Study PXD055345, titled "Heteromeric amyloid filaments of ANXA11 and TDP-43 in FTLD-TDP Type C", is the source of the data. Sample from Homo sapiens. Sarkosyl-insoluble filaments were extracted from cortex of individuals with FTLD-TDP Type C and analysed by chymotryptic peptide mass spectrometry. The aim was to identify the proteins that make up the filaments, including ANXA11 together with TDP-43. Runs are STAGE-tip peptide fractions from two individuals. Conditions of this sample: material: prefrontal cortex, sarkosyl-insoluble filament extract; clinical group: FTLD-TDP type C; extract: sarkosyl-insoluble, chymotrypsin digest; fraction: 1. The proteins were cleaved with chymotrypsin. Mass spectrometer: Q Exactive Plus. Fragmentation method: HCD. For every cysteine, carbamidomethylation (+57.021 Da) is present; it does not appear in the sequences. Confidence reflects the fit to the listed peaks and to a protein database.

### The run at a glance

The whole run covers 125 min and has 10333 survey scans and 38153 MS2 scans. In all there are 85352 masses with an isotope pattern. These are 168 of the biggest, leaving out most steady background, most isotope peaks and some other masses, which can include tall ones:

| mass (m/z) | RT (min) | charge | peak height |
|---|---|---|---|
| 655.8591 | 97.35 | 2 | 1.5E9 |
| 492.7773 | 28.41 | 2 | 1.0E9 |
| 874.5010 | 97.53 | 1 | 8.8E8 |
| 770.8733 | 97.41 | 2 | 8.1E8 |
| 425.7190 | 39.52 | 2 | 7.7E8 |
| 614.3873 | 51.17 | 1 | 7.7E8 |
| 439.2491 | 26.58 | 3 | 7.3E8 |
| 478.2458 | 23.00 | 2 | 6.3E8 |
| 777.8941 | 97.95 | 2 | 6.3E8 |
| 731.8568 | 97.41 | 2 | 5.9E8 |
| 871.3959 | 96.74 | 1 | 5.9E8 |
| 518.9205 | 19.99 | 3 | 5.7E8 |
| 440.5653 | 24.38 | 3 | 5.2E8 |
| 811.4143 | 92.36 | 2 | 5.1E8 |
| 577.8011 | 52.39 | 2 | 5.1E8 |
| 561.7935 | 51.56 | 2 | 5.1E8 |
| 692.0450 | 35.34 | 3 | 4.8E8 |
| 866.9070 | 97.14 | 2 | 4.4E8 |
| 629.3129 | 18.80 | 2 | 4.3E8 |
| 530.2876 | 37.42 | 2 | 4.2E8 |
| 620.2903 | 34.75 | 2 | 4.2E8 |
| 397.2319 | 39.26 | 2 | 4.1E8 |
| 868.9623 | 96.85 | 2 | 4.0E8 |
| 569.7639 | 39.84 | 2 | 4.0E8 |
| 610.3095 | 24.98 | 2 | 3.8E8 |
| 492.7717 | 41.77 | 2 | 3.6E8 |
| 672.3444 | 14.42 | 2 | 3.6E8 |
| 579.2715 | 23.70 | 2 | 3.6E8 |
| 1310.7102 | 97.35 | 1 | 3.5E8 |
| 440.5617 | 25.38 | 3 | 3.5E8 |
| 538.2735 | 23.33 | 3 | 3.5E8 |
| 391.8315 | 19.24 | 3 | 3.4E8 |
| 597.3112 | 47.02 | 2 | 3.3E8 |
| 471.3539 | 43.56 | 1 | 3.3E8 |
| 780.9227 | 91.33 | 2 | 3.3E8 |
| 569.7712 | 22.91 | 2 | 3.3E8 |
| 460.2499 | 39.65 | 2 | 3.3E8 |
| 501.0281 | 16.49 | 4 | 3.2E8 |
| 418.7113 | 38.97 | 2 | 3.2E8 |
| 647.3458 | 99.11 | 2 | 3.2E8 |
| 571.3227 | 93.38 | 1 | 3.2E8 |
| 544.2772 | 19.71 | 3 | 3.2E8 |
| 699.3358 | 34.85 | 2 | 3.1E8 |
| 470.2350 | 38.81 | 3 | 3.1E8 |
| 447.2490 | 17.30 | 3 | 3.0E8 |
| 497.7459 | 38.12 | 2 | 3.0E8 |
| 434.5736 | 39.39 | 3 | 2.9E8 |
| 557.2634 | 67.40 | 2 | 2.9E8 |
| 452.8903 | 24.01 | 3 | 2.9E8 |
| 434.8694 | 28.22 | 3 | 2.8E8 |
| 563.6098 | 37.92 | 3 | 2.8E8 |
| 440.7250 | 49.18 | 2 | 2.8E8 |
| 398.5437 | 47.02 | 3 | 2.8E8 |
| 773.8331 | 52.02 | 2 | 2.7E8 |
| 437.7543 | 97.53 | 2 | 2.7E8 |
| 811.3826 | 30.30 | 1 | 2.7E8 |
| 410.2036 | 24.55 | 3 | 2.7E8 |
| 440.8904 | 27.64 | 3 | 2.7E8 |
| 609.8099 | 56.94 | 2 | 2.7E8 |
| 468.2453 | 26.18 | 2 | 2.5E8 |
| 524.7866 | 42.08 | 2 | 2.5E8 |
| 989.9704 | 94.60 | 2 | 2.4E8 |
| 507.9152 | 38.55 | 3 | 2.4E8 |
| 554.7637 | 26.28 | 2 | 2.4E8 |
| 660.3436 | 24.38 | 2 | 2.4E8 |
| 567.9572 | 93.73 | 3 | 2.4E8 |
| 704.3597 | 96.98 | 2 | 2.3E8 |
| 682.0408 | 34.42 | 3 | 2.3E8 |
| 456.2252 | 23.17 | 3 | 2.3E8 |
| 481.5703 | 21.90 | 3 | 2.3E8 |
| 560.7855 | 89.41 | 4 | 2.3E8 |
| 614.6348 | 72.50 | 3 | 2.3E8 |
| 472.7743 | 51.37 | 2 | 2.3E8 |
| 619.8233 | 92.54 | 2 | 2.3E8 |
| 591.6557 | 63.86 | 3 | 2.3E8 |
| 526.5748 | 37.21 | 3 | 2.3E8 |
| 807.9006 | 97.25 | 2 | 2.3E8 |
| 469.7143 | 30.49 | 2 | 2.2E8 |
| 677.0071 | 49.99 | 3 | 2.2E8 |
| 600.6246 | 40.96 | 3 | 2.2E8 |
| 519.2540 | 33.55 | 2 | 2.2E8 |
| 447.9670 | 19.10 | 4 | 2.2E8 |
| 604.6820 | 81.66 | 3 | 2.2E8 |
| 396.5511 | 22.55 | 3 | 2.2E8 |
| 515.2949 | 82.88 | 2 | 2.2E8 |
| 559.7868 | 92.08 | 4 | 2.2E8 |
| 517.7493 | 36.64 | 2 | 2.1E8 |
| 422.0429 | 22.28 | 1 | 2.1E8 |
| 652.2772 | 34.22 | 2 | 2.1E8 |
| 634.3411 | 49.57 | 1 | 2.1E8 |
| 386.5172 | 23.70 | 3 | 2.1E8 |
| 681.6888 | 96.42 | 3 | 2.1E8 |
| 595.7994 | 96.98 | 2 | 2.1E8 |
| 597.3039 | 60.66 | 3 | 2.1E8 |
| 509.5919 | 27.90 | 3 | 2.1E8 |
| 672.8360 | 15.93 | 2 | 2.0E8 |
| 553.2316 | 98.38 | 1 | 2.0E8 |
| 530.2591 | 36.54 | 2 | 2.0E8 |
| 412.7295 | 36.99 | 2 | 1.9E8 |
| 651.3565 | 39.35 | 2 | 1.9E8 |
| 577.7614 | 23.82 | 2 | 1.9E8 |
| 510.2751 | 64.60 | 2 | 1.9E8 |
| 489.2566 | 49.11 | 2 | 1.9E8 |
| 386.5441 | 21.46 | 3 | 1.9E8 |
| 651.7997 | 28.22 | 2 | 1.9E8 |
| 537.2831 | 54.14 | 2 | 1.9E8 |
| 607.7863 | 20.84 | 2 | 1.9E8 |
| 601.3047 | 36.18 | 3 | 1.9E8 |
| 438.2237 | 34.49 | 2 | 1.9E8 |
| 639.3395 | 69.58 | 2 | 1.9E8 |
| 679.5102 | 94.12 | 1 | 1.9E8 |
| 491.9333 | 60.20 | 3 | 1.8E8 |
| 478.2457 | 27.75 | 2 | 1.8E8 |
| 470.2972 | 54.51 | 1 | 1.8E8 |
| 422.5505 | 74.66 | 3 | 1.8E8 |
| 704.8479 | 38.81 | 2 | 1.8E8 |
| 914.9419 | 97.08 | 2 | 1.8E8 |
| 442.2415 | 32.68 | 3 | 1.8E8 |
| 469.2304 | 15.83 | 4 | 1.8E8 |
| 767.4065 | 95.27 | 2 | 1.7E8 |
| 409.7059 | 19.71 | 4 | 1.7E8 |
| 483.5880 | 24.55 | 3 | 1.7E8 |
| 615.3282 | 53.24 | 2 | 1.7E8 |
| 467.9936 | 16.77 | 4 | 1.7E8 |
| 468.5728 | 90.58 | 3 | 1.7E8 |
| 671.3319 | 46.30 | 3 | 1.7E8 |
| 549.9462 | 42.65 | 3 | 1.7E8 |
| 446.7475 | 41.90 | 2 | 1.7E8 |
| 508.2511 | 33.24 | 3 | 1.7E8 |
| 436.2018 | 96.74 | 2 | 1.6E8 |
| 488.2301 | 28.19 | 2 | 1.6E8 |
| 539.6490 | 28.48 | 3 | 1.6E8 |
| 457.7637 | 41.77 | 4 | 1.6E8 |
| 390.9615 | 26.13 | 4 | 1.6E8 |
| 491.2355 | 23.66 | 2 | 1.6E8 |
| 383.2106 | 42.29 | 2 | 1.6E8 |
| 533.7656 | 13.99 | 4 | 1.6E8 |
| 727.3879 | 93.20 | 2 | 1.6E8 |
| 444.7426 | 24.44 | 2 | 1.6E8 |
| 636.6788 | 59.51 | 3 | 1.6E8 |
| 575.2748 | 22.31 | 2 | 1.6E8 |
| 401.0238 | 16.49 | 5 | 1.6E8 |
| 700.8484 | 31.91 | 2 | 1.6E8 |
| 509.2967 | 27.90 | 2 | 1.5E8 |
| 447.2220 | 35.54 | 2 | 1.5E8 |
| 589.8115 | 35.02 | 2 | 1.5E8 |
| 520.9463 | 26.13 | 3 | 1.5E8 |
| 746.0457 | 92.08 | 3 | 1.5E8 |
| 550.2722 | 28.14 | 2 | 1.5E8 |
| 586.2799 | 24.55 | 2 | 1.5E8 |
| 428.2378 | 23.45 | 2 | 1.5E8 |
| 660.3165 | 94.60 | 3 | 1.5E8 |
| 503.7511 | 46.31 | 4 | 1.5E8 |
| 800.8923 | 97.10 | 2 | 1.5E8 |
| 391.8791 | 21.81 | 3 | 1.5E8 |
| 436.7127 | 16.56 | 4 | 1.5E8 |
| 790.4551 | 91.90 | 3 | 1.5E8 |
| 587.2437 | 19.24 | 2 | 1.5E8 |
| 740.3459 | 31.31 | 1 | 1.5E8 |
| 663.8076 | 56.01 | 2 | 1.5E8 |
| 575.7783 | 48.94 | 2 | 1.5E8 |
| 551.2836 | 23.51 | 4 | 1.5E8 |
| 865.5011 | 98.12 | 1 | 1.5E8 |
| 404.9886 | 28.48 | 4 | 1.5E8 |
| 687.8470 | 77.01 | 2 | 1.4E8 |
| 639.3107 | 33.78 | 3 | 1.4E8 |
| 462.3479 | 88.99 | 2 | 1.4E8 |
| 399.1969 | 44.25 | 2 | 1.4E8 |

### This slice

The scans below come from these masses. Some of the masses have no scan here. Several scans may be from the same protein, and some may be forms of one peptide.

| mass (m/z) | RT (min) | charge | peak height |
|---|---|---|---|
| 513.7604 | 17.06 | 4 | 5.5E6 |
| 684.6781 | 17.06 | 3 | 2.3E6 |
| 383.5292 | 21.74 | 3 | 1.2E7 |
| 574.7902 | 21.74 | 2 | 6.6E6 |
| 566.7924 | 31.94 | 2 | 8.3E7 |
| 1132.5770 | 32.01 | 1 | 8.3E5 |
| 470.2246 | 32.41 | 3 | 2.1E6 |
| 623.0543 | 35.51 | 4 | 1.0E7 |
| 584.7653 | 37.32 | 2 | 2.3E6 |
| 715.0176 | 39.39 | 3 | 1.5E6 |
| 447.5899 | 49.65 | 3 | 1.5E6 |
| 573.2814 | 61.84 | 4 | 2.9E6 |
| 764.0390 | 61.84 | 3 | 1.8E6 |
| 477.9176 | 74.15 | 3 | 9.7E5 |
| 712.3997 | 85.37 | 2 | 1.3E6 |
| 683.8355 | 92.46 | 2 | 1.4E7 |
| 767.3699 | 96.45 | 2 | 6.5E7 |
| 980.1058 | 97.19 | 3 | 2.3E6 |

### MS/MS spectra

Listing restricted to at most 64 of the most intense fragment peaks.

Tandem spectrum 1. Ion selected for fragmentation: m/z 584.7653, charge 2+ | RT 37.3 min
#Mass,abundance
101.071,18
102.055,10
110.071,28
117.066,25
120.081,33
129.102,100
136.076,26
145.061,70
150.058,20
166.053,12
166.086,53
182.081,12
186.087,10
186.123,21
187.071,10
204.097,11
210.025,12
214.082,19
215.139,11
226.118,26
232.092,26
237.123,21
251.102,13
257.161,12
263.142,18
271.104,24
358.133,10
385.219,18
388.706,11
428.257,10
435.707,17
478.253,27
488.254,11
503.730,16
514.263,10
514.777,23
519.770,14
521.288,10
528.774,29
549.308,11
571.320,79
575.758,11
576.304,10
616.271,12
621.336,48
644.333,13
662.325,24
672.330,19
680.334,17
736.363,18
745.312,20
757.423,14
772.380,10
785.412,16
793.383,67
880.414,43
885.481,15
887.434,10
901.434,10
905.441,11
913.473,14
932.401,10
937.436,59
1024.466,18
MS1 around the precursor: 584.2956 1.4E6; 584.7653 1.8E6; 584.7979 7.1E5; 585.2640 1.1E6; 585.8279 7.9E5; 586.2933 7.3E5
Peak assignments: [(166.086, "y1 +F"), (237.123, "y2 +A"), (621.336, "y5 +ERV"), (736.363, "y6 +D"), (793.383, "y7 +G"), (880.414, "y8 +S"), (937.436, "y9 +G"), (1024.466, "y10 +S"), (145.061, "b2 +SG"), (232.092, "b3 +S"), (932.401, "b10"), (503.730, "y10-H2O++"), (214.082, "b3-H2O"), (271.104, "b4-H2O"), (358.133, "b5-H2O"), (117.066, "a2"), (204.097, "a3"), (575.758, "parent-H2O++"), (385.219, "int(ERV)"), (102.055, "Imm-E"), (120.081, "Imm-F")]
Best candidate: SGSGSGDERVAF
ID confidence: high, 99%

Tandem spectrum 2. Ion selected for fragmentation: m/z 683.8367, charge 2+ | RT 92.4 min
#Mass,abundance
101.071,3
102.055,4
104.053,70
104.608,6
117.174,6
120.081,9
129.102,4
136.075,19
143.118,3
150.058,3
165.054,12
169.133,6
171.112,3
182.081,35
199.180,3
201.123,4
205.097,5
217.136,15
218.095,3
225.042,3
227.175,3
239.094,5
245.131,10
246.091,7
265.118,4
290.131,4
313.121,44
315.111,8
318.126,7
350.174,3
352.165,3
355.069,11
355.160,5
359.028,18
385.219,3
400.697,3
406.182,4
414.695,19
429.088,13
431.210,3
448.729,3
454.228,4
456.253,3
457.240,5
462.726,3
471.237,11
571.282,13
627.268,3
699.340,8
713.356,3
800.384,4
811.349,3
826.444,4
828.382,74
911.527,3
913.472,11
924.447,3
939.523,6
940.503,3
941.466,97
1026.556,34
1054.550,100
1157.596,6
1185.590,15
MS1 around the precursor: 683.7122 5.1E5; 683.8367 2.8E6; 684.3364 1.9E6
Peak assignments: [(182.081, "y1 +Y"), (313.121, "y2 +M"), (385.219, "b3 +DLR"), (456.253, "b4 +A"), (571.282, "b5 +D"), (699.340, "b6 +Q"), (350.174, "b6++"), (828.382, "b7 +E"), (414.695, "b7++"), (941.466, "b8 +L"), (471.237, "b8++"), (1054.550, "b9 +L"), (1185.590, "b10 +M"), (811.349, "b7-NH3"), (406.182, "b7-NH3++"), (924.447, "b8-NH3"), (462.726, "b8-NH3++"), (201.123, "a2"), (800.384, "a7"), (913.472, "a8"), (1026.556, "a9"), (1157.596, "a10"), (199.180, "int(LL-CO)"), (217.136, "int(LM-CO)"), (227.175, "int(LL)"), (245.131, "int(LM)"), (101.071, "Imm-Q"), (102.055, "Imm-E"), (104.053, "Imm-M"), (136.075, "Imm-Y")]
Best candidate: DLRADQELLMY
ID confidence: high, 99%

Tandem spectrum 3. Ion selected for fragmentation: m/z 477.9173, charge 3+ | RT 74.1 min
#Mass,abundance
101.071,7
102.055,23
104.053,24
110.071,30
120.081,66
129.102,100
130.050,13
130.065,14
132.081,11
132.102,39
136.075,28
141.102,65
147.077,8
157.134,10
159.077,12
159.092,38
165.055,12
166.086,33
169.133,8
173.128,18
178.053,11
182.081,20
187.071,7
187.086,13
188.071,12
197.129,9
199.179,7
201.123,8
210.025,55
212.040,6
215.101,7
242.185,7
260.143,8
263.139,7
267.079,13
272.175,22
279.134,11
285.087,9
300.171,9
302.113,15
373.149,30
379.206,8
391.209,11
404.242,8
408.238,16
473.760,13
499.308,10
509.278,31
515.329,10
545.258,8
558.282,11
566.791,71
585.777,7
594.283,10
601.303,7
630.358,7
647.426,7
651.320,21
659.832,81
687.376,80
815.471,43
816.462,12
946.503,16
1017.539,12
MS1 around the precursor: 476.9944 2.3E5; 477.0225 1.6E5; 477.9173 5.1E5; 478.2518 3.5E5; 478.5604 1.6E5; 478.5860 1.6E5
Peak assignments: [(132.102, "y1 +L"), (515.329, "y5"), (630.358, "y6 +D"), (687.376, "y7 +G"), (815.471, "y8 +K"), (408.238, "y8++"), (946.503, "y9 +M"), (473.760, "y9++"), (509.278, "y10++ +A"), (566.791, "y11++ +D"), (659.832, "y12++ +W"), (300.171, "b2 +IW"), (558.282, "y11-NH3++"), (651.320, "y12-NH3++"), (272.175, "a2"), (159.077, "int(DA-CO)"), (187.071, "int(DA)"), (260.143, "int(MK)"), (302.113, "int(WD)"), (373.149, "int(WDA)"), (104.053, "Imm-M"), (159.092, "Imm-W")]
Best candidate: IWDAMKGDRAGVL
ID confidence: high, 99%

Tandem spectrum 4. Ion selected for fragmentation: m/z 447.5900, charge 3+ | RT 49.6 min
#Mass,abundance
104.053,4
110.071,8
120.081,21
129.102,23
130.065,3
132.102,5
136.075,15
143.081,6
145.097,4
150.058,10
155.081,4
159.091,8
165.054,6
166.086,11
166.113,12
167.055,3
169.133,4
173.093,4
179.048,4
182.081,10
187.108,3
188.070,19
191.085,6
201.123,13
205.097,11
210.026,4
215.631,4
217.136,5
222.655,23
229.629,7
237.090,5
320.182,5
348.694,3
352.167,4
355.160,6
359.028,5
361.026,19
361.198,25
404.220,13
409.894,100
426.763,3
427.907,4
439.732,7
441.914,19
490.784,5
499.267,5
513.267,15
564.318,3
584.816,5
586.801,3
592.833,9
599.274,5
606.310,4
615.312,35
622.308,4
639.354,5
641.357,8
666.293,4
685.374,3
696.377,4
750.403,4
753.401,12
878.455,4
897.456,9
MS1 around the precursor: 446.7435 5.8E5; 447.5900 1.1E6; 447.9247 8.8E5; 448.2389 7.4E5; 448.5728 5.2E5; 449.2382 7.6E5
Peak assignments: [(132.102, "y1 +L"), (222.655, "y3++ +RR"), (490.784, "y9++"), (564.318, "y10++ +F"), (592.833, "y11++ +G"), (361.198, "b3 +RGF"), (229.629, "b4++ +P"), (685.374, "b7 +LGG"), (897.456, "b9 +PD"), (639.354, "y5-NH3"), (320.182, "y5-NH3++"), (696.377, "y6-NH3"), (348.694, "y6-NH3++"), (753.401, "y7-NH3"), (441.914, "parent-NH3+++"), (120.081, "Imm-F")]
Best candidate: RGFPLGGPDRRL
ID confidence: high, 99%

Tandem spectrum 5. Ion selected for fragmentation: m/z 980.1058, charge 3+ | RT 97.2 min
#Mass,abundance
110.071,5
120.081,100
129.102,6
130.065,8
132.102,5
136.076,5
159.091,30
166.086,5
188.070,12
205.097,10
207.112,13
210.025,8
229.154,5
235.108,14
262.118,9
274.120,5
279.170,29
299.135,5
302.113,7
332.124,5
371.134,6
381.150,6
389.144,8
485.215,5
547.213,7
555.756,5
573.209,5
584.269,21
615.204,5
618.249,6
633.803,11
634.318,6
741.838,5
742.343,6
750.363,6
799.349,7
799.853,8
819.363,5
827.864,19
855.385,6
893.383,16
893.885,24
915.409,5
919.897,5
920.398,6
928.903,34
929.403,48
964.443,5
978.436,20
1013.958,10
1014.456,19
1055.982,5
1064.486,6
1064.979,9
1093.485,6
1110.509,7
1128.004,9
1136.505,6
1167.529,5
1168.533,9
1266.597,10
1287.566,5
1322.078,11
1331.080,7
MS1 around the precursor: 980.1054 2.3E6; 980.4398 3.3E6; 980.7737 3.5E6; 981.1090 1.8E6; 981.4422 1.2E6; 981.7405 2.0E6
Peak assignments: [(132.102, "y1 +L"), (279.170, "y2 +F"), (381.150, "b4"), (750.363, "b7 +NRV"), (1110.509, "b10 +SCL"), (555.756, "b10++"), (1167.529, "b11 +G"), (584.269, "b11++"), (1266.597, "b12 +V"), (633.803, "b12++"), (741.838, "b14++ +TD"), (799.349, "b15++ +D"), (827.864, "b16++ +G"), (893.383, "b17++ +M"), (928.903, "b18++ +A"), (978.436, "b19++ +V"), (1013.958, "b20++ +A"), (1064.486, "b21++ +T"), (1136.505, "b23++ +GS"), (1093.485, "b10-NH3"), (919.897, "b18-H2O++"), (920.398, "b18-NH3++"), (207.112, "int(SF-CO)"), (235.108, "int(SF)"), (274.120, "int(CL)"), (302.113, "int(WD)"), (371.134, "int(SWD-H2O)"), (389.144, "int(SWD)"), (110.071, "Imm-H"), (120.081, "Imm-F"), (159.091, "Imm-W"), (742.343, "b14++ iso1"), (799.853, "b15++ iso1"), (893.885, "b17++ iso1"), (929.403, "b18++ iso1"), (1014.456, "b20++ iso1"), (1064.979, "b21++ iso1")]
Best candidate: AGHDNRVSCLGVTDDGMAVATGSWDSFL
ID confidence: high, 99%

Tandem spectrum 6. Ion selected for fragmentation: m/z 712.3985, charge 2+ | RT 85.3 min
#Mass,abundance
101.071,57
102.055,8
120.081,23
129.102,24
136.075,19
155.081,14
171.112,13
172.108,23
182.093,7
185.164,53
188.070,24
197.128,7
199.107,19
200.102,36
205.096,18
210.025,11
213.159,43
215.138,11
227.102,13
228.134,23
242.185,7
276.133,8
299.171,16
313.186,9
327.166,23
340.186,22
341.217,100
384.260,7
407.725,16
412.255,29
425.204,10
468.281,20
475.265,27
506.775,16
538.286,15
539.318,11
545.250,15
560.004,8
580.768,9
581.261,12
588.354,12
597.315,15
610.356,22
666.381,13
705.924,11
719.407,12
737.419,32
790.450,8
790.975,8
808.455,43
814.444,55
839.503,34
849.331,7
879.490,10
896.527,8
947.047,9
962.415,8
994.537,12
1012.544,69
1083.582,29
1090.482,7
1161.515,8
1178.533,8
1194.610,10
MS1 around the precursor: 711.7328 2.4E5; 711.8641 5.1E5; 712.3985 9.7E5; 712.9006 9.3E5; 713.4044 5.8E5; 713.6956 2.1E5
Peak assignments: [(205.096, "y1 +W"), (276.133, "y2 +A"), (475.265, "y4 +KA"), (588.354, "y5 +I"), (814.444, "y7 +PE"), (407.725, "y7++"), (1012.544, "y9 +PT"), (506.775, "y9++"), (1083.582, "y10 +A"), (213.159, "b2 +IV"), (341.217, "b3 +Q"), (412.255, "b4 +A"), (610.356, "b6 +PT"), (539.318, "b10++"), (994.537, "y9-H2O"), (1194.610, "y11-NH3"), (597.315, "y11-H2O++"), (185.164, "a2"), (384.260, "a4"), (171.112, "int(PT-CO)"), (172.108, "int(QA-CO)"), (199.107, "int(PT)"), (200.102, "int(QA)"), (227.102, "int(PE)"), (228.134, "int(VQ)"), (242.185, "int(IK)"), (299.171, "int(VQA)"), (340.186, "int(PEI)"), (425.204, "int(PTPE)"), (468.281, "int(PEIK)"), (538.286, "int(PTPEI)"), (666.381, "int(PTPEIK)"), (101.071, "Imm-Q"), (102.055, "Imm-E")]
Best candidate: IVQAPTPEIKAAW
ID confidence: high, 99%

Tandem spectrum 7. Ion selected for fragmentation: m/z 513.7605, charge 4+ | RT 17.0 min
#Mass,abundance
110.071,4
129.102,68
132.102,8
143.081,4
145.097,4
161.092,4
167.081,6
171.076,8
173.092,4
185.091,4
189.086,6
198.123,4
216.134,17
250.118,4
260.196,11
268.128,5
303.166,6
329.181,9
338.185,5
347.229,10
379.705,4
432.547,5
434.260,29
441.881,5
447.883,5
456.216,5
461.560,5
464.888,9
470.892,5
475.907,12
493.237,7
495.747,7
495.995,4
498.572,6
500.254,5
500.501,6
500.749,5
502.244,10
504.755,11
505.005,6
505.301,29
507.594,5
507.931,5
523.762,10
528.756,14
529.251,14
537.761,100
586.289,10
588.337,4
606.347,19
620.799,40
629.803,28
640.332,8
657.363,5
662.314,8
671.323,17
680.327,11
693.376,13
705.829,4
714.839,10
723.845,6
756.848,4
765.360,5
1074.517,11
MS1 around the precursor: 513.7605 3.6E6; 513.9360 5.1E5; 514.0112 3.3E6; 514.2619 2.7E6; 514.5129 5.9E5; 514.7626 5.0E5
Peak assignments: [(132.102, "y1 +L"), (260.196, "y2 +K"), (347.229, "y3 +S"), (434.260, "y4 +S"), (505.301, "y5 +A"), (606.347, "y6 +T"), (693.376, "y7 +S"), (129.102, "b2++ +KK"), (657.363, "b5 +EDR"), (502.244, "b9++"), (1074.517, "b10 +A"), (537.761, "b10++"), (586.289, "b11++ +P"), (629.803, "b12++ +S"), (680.327, "b13++ +T"), (723.845, "b14++ +S"), (588.337, "y6-H2O"), (338.185, "y7-H2O++"), (493.237, "b9-H2O++"), (528.756, "b10-H2O++"), (529.251, "b10-NH3++"), (620.799, "b12-H2O++"), (671.323, "b13-H2O++"), (714.839, "b14-H2O++"), (765.360, "b15-H2O++"), (145.097, "int(TA-CO)"), (161.092, "int(ST-CO)"), (167.081, "int(PS-H2O)"), (171.076, "int(ST-H2O)"), (173.092, "int(TA)"), (185.091, "int(PS)"), (189.086, "int(ST)"), (198.123, "int(SK-H2O)"), (216.134, "int(SK)"), (303.166, "int(SSK)")]
Best candidate: KKEDRSDGSAPSTSTASSKL
ID confidence: high, 99%

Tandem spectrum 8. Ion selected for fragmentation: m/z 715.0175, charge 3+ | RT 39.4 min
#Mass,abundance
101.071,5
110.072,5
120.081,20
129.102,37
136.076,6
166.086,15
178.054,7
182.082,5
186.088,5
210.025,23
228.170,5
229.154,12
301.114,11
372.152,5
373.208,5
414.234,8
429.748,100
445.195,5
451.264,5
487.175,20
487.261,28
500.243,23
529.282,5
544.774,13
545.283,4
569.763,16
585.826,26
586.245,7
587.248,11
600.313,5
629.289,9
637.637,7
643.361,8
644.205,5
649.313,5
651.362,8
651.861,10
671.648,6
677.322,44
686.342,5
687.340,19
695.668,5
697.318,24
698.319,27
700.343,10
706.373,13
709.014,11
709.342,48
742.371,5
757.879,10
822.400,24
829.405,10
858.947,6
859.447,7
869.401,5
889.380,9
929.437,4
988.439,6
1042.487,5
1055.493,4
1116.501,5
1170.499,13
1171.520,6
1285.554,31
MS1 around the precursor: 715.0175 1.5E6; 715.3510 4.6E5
Peak assignments: [(429.748, "y7++"), (487.261, "y8++ +D"), (544.774, "y9++ +D"), (757.879, "y13++"), (822.400, "y14++ +E"), (929.437, "y16++ +VD"), (500.243, "b4"), (629.289, "b5 +E"), (742.371, "b6 +I"), (829.405, "b7 +S"), (1055.493, "b9 +PE"), (1285.554, "b11 +DD"), (649.313, "y11-NH3++"), (709.014, "parent-H2O+++"), (709.342, "parent-NH3+++"), (445.195, "int(DEIS)"), (101.071, "Imm-Q")]
Best candidate: REVDEISPEDDQRANRTL
ID confidence: fairly high, 90%

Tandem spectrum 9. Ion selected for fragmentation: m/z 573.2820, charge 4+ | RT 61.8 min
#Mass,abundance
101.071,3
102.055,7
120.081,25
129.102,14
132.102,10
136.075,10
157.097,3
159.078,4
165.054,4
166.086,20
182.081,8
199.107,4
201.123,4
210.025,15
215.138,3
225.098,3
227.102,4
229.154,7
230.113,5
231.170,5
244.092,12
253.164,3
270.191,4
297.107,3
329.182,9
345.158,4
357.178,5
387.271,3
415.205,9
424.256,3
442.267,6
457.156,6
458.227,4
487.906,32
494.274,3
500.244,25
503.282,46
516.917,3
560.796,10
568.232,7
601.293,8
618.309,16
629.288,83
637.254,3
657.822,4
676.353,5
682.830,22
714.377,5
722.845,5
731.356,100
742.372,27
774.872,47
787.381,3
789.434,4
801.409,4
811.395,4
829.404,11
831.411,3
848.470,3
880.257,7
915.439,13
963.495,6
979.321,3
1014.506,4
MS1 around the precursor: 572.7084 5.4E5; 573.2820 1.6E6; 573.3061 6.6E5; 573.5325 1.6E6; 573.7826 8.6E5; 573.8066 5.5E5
Relative to scan 8, the neutral mass is about 147.07 Da heavier. Shared peaks include that scan's b4, b5, b6 and b7. Moved by the same mass, divided by the ion's charge: scan 8's y7++ to 503.282 (y8++ here), y8++ to 560.796 (y9++ here), y9++ to 618.309 (y10++ here), y13++ to 831.411 (y14++ here).
Peak assignments: [(166.086, "y1 +F"), (503.282, "y8++"), (560.796, "y9++ +D"), (618.309, "y10++ +D"), (682.830, "y11++ +E"), (731.356, "y12++ +P"), (487.906, "y12+++"), (774.872, "y13++ +S"), (516.917, "y13+++"), (831.411, "y14++ +I"), (500.244, "b4"), (629.288, "b5 +E"), (742.372, "b6 +I"), (829.404, "b7 +S"), (415.205, "b7++"), (494.274, "y8-H2O++"), (722.845, "y12-NH3++"), (811.395, "b7-H2O"), (601.293, "a5"), (714.377, "a6"), (801.409, "a7"), (199.107, "int(PE-CO)"), (201.123, "int(IS)"), (215.138, "int(TL)"), (227.102, "int(PE)"), (244.092, "int(DQ)"), (457.156, "int(PEDD)"), (101.071, "Imm-Q"), (102.055, "Imm-E"), (120.081, "Imm-F")]
Best candidate: REVDEISPEDDQRANRTLF
ID confidence: high, 98%

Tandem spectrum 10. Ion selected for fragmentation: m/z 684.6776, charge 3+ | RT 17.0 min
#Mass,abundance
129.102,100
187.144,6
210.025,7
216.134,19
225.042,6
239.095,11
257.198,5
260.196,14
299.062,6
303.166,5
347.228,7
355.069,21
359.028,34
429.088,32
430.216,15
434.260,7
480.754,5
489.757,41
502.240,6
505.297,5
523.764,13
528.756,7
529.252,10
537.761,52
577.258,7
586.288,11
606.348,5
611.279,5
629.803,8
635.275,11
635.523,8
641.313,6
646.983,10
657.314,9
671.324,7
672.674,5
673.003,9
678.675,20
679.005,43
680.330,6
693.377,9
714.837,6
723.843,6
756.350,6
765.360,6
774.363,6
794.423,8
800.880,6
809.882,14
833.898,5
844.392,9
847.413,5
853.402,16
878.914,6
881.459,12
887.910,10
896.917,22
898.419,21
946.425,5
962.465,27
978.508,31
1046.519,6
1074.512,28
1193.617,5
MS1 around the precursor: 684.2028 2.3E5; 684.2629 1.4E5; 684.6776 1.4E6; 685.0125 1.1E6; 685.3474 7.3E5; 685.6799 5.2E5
The same neutral mass as scan 7, at another charge and at about the same time. Recurring here: that scan's b13++, b14++, y2, y3, y4, y5, y6 and y7.
Peak assignments: [(260.196, "y2 +KL"), (347.228, "y3 +S"), (434.260, "y4 +S"), (505.297, "y5 +A"), (606.348, "y6 +T"), (693.377, "y7 +S"), (794.423, "y8 +T"), (881.459, "y9 +S"), (978.508, "y10 +P"), (489.757, "y10++"), (833.898, "y17++"), (898.419, "y18++ +E"), (962.465, "y19++ +K"), (257.198, "b2 +KK"), (129.102, "b2++"), (430.216, "b7++"), (502.240, "b9++ +GS"), (1074.512, "b10 +A"), (537.761, "b10++"), (586.288, "b11++ +P"), (629.803, "b12++ +S"), (680.330, "b13++ +T"), (723.843, "b14++ +S"), (774.363, "b15++ +T"), (809.882, "b16++ +A"), (853.402, "b17++ +S"), (896.917, "b18++ +S"), (480.754, "y10-H2O++"), (528.756, "b10-H2O++"), (529.252, "b10-NH3++"), (671.324, "b13-H2O++"), (714.837, "b14-H2O++"), (765.360, "b15-H2O++"), (800.880, "b16-H2O++"), (844.392, "b17-H2O++"), (887.910, "b18-H2O++"), (1046.519, "a10"), (678.675, "parent-H2O+++"), (679.005, "parent-NH3+++"), (216.134, "int(SK)"), (303.166, "int(SSK)")]
Best candidate: KKEDRSDGSAPSTSTASSKL
ID confidence: high, 99%

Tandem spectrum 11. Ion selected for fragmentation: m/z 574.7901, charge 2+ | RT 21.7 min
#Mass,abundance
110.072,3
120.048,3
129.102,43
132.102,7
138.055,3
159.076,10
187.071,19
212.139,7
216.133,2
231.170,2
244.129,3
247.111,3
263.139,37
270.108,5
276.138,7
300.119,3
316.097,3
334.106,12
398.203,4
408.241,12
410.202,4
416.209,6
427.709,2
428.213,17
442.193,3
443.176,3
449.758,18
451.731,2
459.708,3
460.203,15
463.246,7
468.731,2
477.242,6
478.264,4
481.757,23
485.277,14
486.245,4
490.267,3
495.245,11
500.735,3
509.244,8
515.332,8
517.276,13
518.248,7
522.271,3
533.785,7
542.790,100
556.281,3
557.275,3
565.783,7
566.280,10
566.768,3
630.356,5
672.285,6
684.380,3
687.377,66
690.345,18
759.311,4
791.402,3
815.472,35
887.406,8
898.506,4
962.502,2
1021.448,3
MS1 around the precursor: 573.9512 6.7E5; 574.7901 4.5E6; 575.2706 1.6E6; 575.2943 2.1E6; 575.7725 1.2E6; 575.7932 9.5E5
Compared with scan 3, this peptide measures about 283.16 Da lighter. The peaks in common include that scan's y1, y5, y6, y7, y8 and y8++.
Peak assignments: [(132.102, "y1 +L"), (231.170, "y2 +V"), (515.332, "y5 +RAG"), (630.356, "y6 +D"), (687.377, "y7 +G"), (815.472, "y8 +K"), (408.241, "y8++"), (962.502, "y9 +M(ox)"), (481.757, "y9++"), (517.276, "y10++ +A"), (187.071, "b2 +DA"), (334.106, "b3 +M(ox)"), (459.708, "b9++"), (509.244, "b10++ +V"), (898.506, "y9-CH4SO"), (449.758, "y9-CH4SO++"), (485.277, "y10-CH4SO++"), (270.108, "b3-CH4SO"), (316.097, "b3-H2O"), (398.203, "b4-CH4SO"), (159.076, "a2"), (542.790, "parent-CH4SO++"), (565.783, "parent-H2O++"), (566.280, "parent-NH3++")]
Best candidate: DAM(ox)KGDRAGVL
ID confidence: high, 99%
Looks chimeric with: KDTDPDSKPF (2+, m/z 575.27): b2 244.129, y2 263.139, b4 460.203, y4 478.264, b6 672.285, y6 690.345, b7 759.311, b8 887.406, y9 1021.448

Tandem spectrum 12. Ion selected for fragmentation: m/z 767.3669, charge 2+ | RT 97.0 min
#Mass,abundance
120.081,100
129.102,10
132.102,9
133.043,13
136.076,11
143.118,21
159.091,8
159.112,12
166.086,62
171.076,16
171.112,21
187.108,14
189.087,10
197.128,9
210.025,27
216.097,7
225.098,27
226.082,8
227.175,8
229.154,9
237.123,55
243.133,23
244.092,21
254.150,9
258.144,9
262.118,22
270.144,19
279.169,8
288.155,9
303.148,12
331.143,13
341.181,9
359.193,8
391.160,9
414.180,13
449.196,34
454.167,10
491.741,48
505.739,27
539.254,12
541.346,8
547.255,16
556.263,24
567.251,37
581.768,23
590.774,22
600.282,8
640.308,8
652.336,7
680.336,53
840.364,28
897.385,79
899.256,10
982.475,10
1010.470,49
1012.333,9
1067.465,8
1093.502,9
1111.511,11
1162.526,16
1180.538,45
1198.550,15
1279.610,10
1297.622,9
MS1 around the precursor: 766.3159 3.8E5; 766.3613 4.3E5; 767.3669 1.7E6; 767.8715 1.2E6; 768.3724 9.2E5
Peak assignments: [(166.086, "y1 +F"), (237.123, "y2 +A"), (225.098, "b2 +SH"), (454.167, "b4 +DN"), (567.251, "b5 +I"), (680.336, "b6 +I"), (840.364, "b7 +C"), (897.385, "b8 +G"), (449.196, "b8++"), (1010.470, "b9 +I"), (505.739, "b9++"), (1111.511, "b10 +T"), (556.263, "b10++"), (1198.550, "b11 +S"), (1297.622, "b12 +V"), (1093.502, "b10-H2O"), (547.255, "b10-H2O++"), (1180.538, "b11-H2O"), (590.774, "b11-H2O++"), (1279.610, "b12-H2O"), (640.308, "b12-H2O++"), (539.254, "a5"), (652.336, "a6"), (982.475, "a9"), (143.118, "int(GI-CO)"), (159.112, "int(SV-CO)"), (171.076, "int(TS-H2O)"), (171.112, "int(GI)"), (187.108, "int(SV)"), (189.087, "int(TS)"), (227.175, "int(II)"), (258.144, "int(SVA)"), (270.144, "int(TSV-H2O)"), (288.155, "int(TSV)"), (331.143, "int(ICG)"), (359.193, "int(GITS)"), (120.081, "Imm-F"), (133.043, "Imm-C(cam)")]
Best candidate: SHDNIICGITSVAF
ID confidence: fairly high, 90%

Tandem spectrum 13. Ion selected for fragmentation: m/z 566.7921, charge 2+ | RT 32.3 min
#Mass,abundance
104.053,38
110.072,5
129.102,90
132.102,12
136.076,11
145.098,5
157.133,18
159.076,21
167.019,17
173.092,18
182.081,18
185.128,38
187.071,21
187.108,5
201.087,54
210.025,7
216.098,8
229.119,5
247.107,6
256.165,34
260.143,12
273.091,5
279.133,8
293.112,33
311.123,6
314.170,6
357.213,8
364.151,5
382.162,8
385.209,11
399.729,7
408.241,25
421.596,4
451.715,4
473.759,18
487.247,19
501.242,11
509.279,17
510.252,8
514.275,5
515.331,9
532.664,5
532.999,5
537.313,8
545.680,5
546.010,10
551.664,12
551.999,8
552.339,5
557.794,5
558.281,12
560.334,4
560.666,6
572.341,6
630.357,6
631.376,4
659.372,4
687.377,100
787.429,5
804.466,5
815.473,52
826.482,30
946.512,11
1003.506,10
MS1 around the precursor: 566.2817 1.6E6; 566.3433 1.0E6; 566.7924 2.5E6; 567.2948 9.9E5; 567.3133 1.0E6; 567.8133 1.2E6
Relative to scan 11, this peptide measures about 16.00 Da lighter. Recurring here: that scan's b2, y1, y5, y6, y7, y8 and y8++. Shifted by that mass, divided by the ion's charge: scan 11's b9++ to 451.715, b10++ to 501.242, y9 to 946.512, y9++ to 473.759, y10++ to 509.279.
Peak assignments: [(132.102, "y1 +L"), (515.331, "y5"), (630.357, "y6 +D"), (687.377, "y7 +G"), (815.473, "y8 +K"), (408.241, "y8++"), (946.512, "y9 +M"), (473.759, "y9++"), (509.279, "y10++ +A"), (187.071, "b2 +DA"), (451.715, "b9++"), (501.242, "b10++ +V"), (399.729, "y8-NH3++"), (159.076, "a2"), (558.281, "parent-NH3++"), (104.053, "Imm-M")]
Best candidate: DAMKGDRAGVL
ID confidence: high, 99%

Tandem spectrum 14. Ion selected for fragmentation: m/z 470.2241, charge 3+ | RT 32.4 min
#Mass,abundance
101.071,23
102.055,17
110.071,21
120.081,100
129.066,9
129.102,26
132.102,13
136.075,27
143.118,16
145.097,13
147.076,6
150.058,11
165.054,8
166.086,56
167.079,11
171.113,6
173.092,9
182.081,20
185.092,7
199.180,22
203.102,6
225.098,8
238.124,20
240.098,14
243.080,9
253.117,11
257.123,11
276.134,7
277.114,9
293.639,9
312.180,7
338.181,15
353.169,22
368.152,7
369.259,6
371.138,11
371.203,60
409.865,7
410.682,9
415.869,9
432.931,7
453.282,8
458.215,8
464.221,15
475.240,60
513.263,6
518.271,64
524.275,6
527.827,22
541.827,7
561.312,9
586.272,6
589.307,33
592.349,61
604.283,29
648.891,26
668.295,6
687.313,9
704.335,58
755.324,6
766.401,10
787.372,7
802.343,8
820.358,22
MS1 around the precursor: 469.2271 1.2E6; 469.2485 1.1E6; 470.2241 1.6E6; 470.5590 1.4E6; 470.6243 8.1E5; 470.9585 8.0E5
Peak assignments: [(182.081, "y1 +Y"), (338.181, "y2 +R"), (475.240, "y3 +H"), (238.124, "y3++"), (604.283, "y4 +E"), (353.169, "y5++ +T"), (820.358, "y6 +D"), (410.682, "y6++"), (371.203, "b3 +RVD"), (518.271, "b4 +F"), (589.307, "b5 +A"), (704.335, "b6 +D"), (458.215, "y3-NH3"), (586.272, "y4-H2O"), (293.639, "y4-H2O++"), (802.343, "y6-H2O"), (120.081, "b2-NH3++"), (687.313, "b6-NH3"), (787.372, "b7-H2O"), (561.312, "a5"), (464.221, "parent-H2O+++"), (102.055, "Imm-E"), (110.071, "Imm-H"), (136.075, "Imm-Y")]
Best candidate: RVDFADTEHRY
ID confidence: high, 99%

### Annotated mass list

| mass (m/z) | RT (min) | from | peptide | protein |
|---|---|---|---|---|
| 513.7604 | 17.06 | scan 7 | KKEDRSDGSAPSTSTASSKL | RBM15 |
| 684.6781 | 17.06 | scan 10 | KKEDRSDGSAPSTSTASSKL | RBM15 |
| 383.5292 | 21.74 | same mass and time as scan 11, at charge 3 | DAM(ox)KGDRAGVL | GNB2 |
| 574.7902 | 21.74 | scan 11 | DAM(ox)KGDRAGVL | GNB2 |
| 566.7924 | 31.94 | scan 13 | DAMKGDRAGVL | GNB2 |
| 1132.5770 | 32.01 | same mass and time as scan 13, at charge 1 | DAMKGDRAGVL | GNB2 |
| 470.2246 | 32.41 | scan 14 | RVDFADTEHRY | RBM15 |
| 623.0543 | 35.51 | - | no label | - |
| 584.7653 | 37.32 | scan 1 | SGSGSGDERVAF | RBM15 |
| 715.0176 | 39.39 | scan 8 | REVDEISPEDDQRANRTL | RBM15 |
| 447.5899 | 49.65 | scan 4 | RGFPLGGPDRRL | RBM15 (or a close relative) |
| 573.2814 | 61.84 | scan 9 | REVDEISPEDDQRANRTLF | RBM15 |
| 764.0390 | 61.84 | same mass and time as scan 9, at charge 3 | REVDEISPEDDQRANRTLF | RBM15 |
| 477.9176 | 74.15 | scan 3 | IWDAMKGDRAGVL | GNB2 |
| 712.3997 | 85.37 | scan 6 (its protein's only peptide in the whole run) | IVQAPTPEIKAAW | MCF2L (rests on one peptide) |
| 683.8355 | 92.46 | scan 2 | DLRADQELLMY | GNB2 |
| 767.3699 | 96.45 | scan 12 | SHDNIICGITSVAF | GNB2 (or a close relative) |
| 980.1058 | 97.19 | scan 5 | AGHDNRVSCLGVTDDGMAVATGSWDSFL | GNB2 (or a close relative) |

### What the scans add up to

- Scans 1, 4, 7, 8, 9, 10 and 14: 6 peptides of RNA-binding protein 15 (RBM15, Q96T37). These scans cover residues 208-219, 359-377, 511-533 and 744-763 of its 977 residues. 1 of the peptides could also come from a close relative.
- Scans 2, 3, 5, 11, 12 and 13: 5 peptides of Guanine nucleotide-binding protein G(I)/G(S)/G(T) subunit beta-2 (GNB2, P62879). These scans cover residues 254-278 and 296-336 of its 340 residues. 2 of the peptides could also come from a close relative.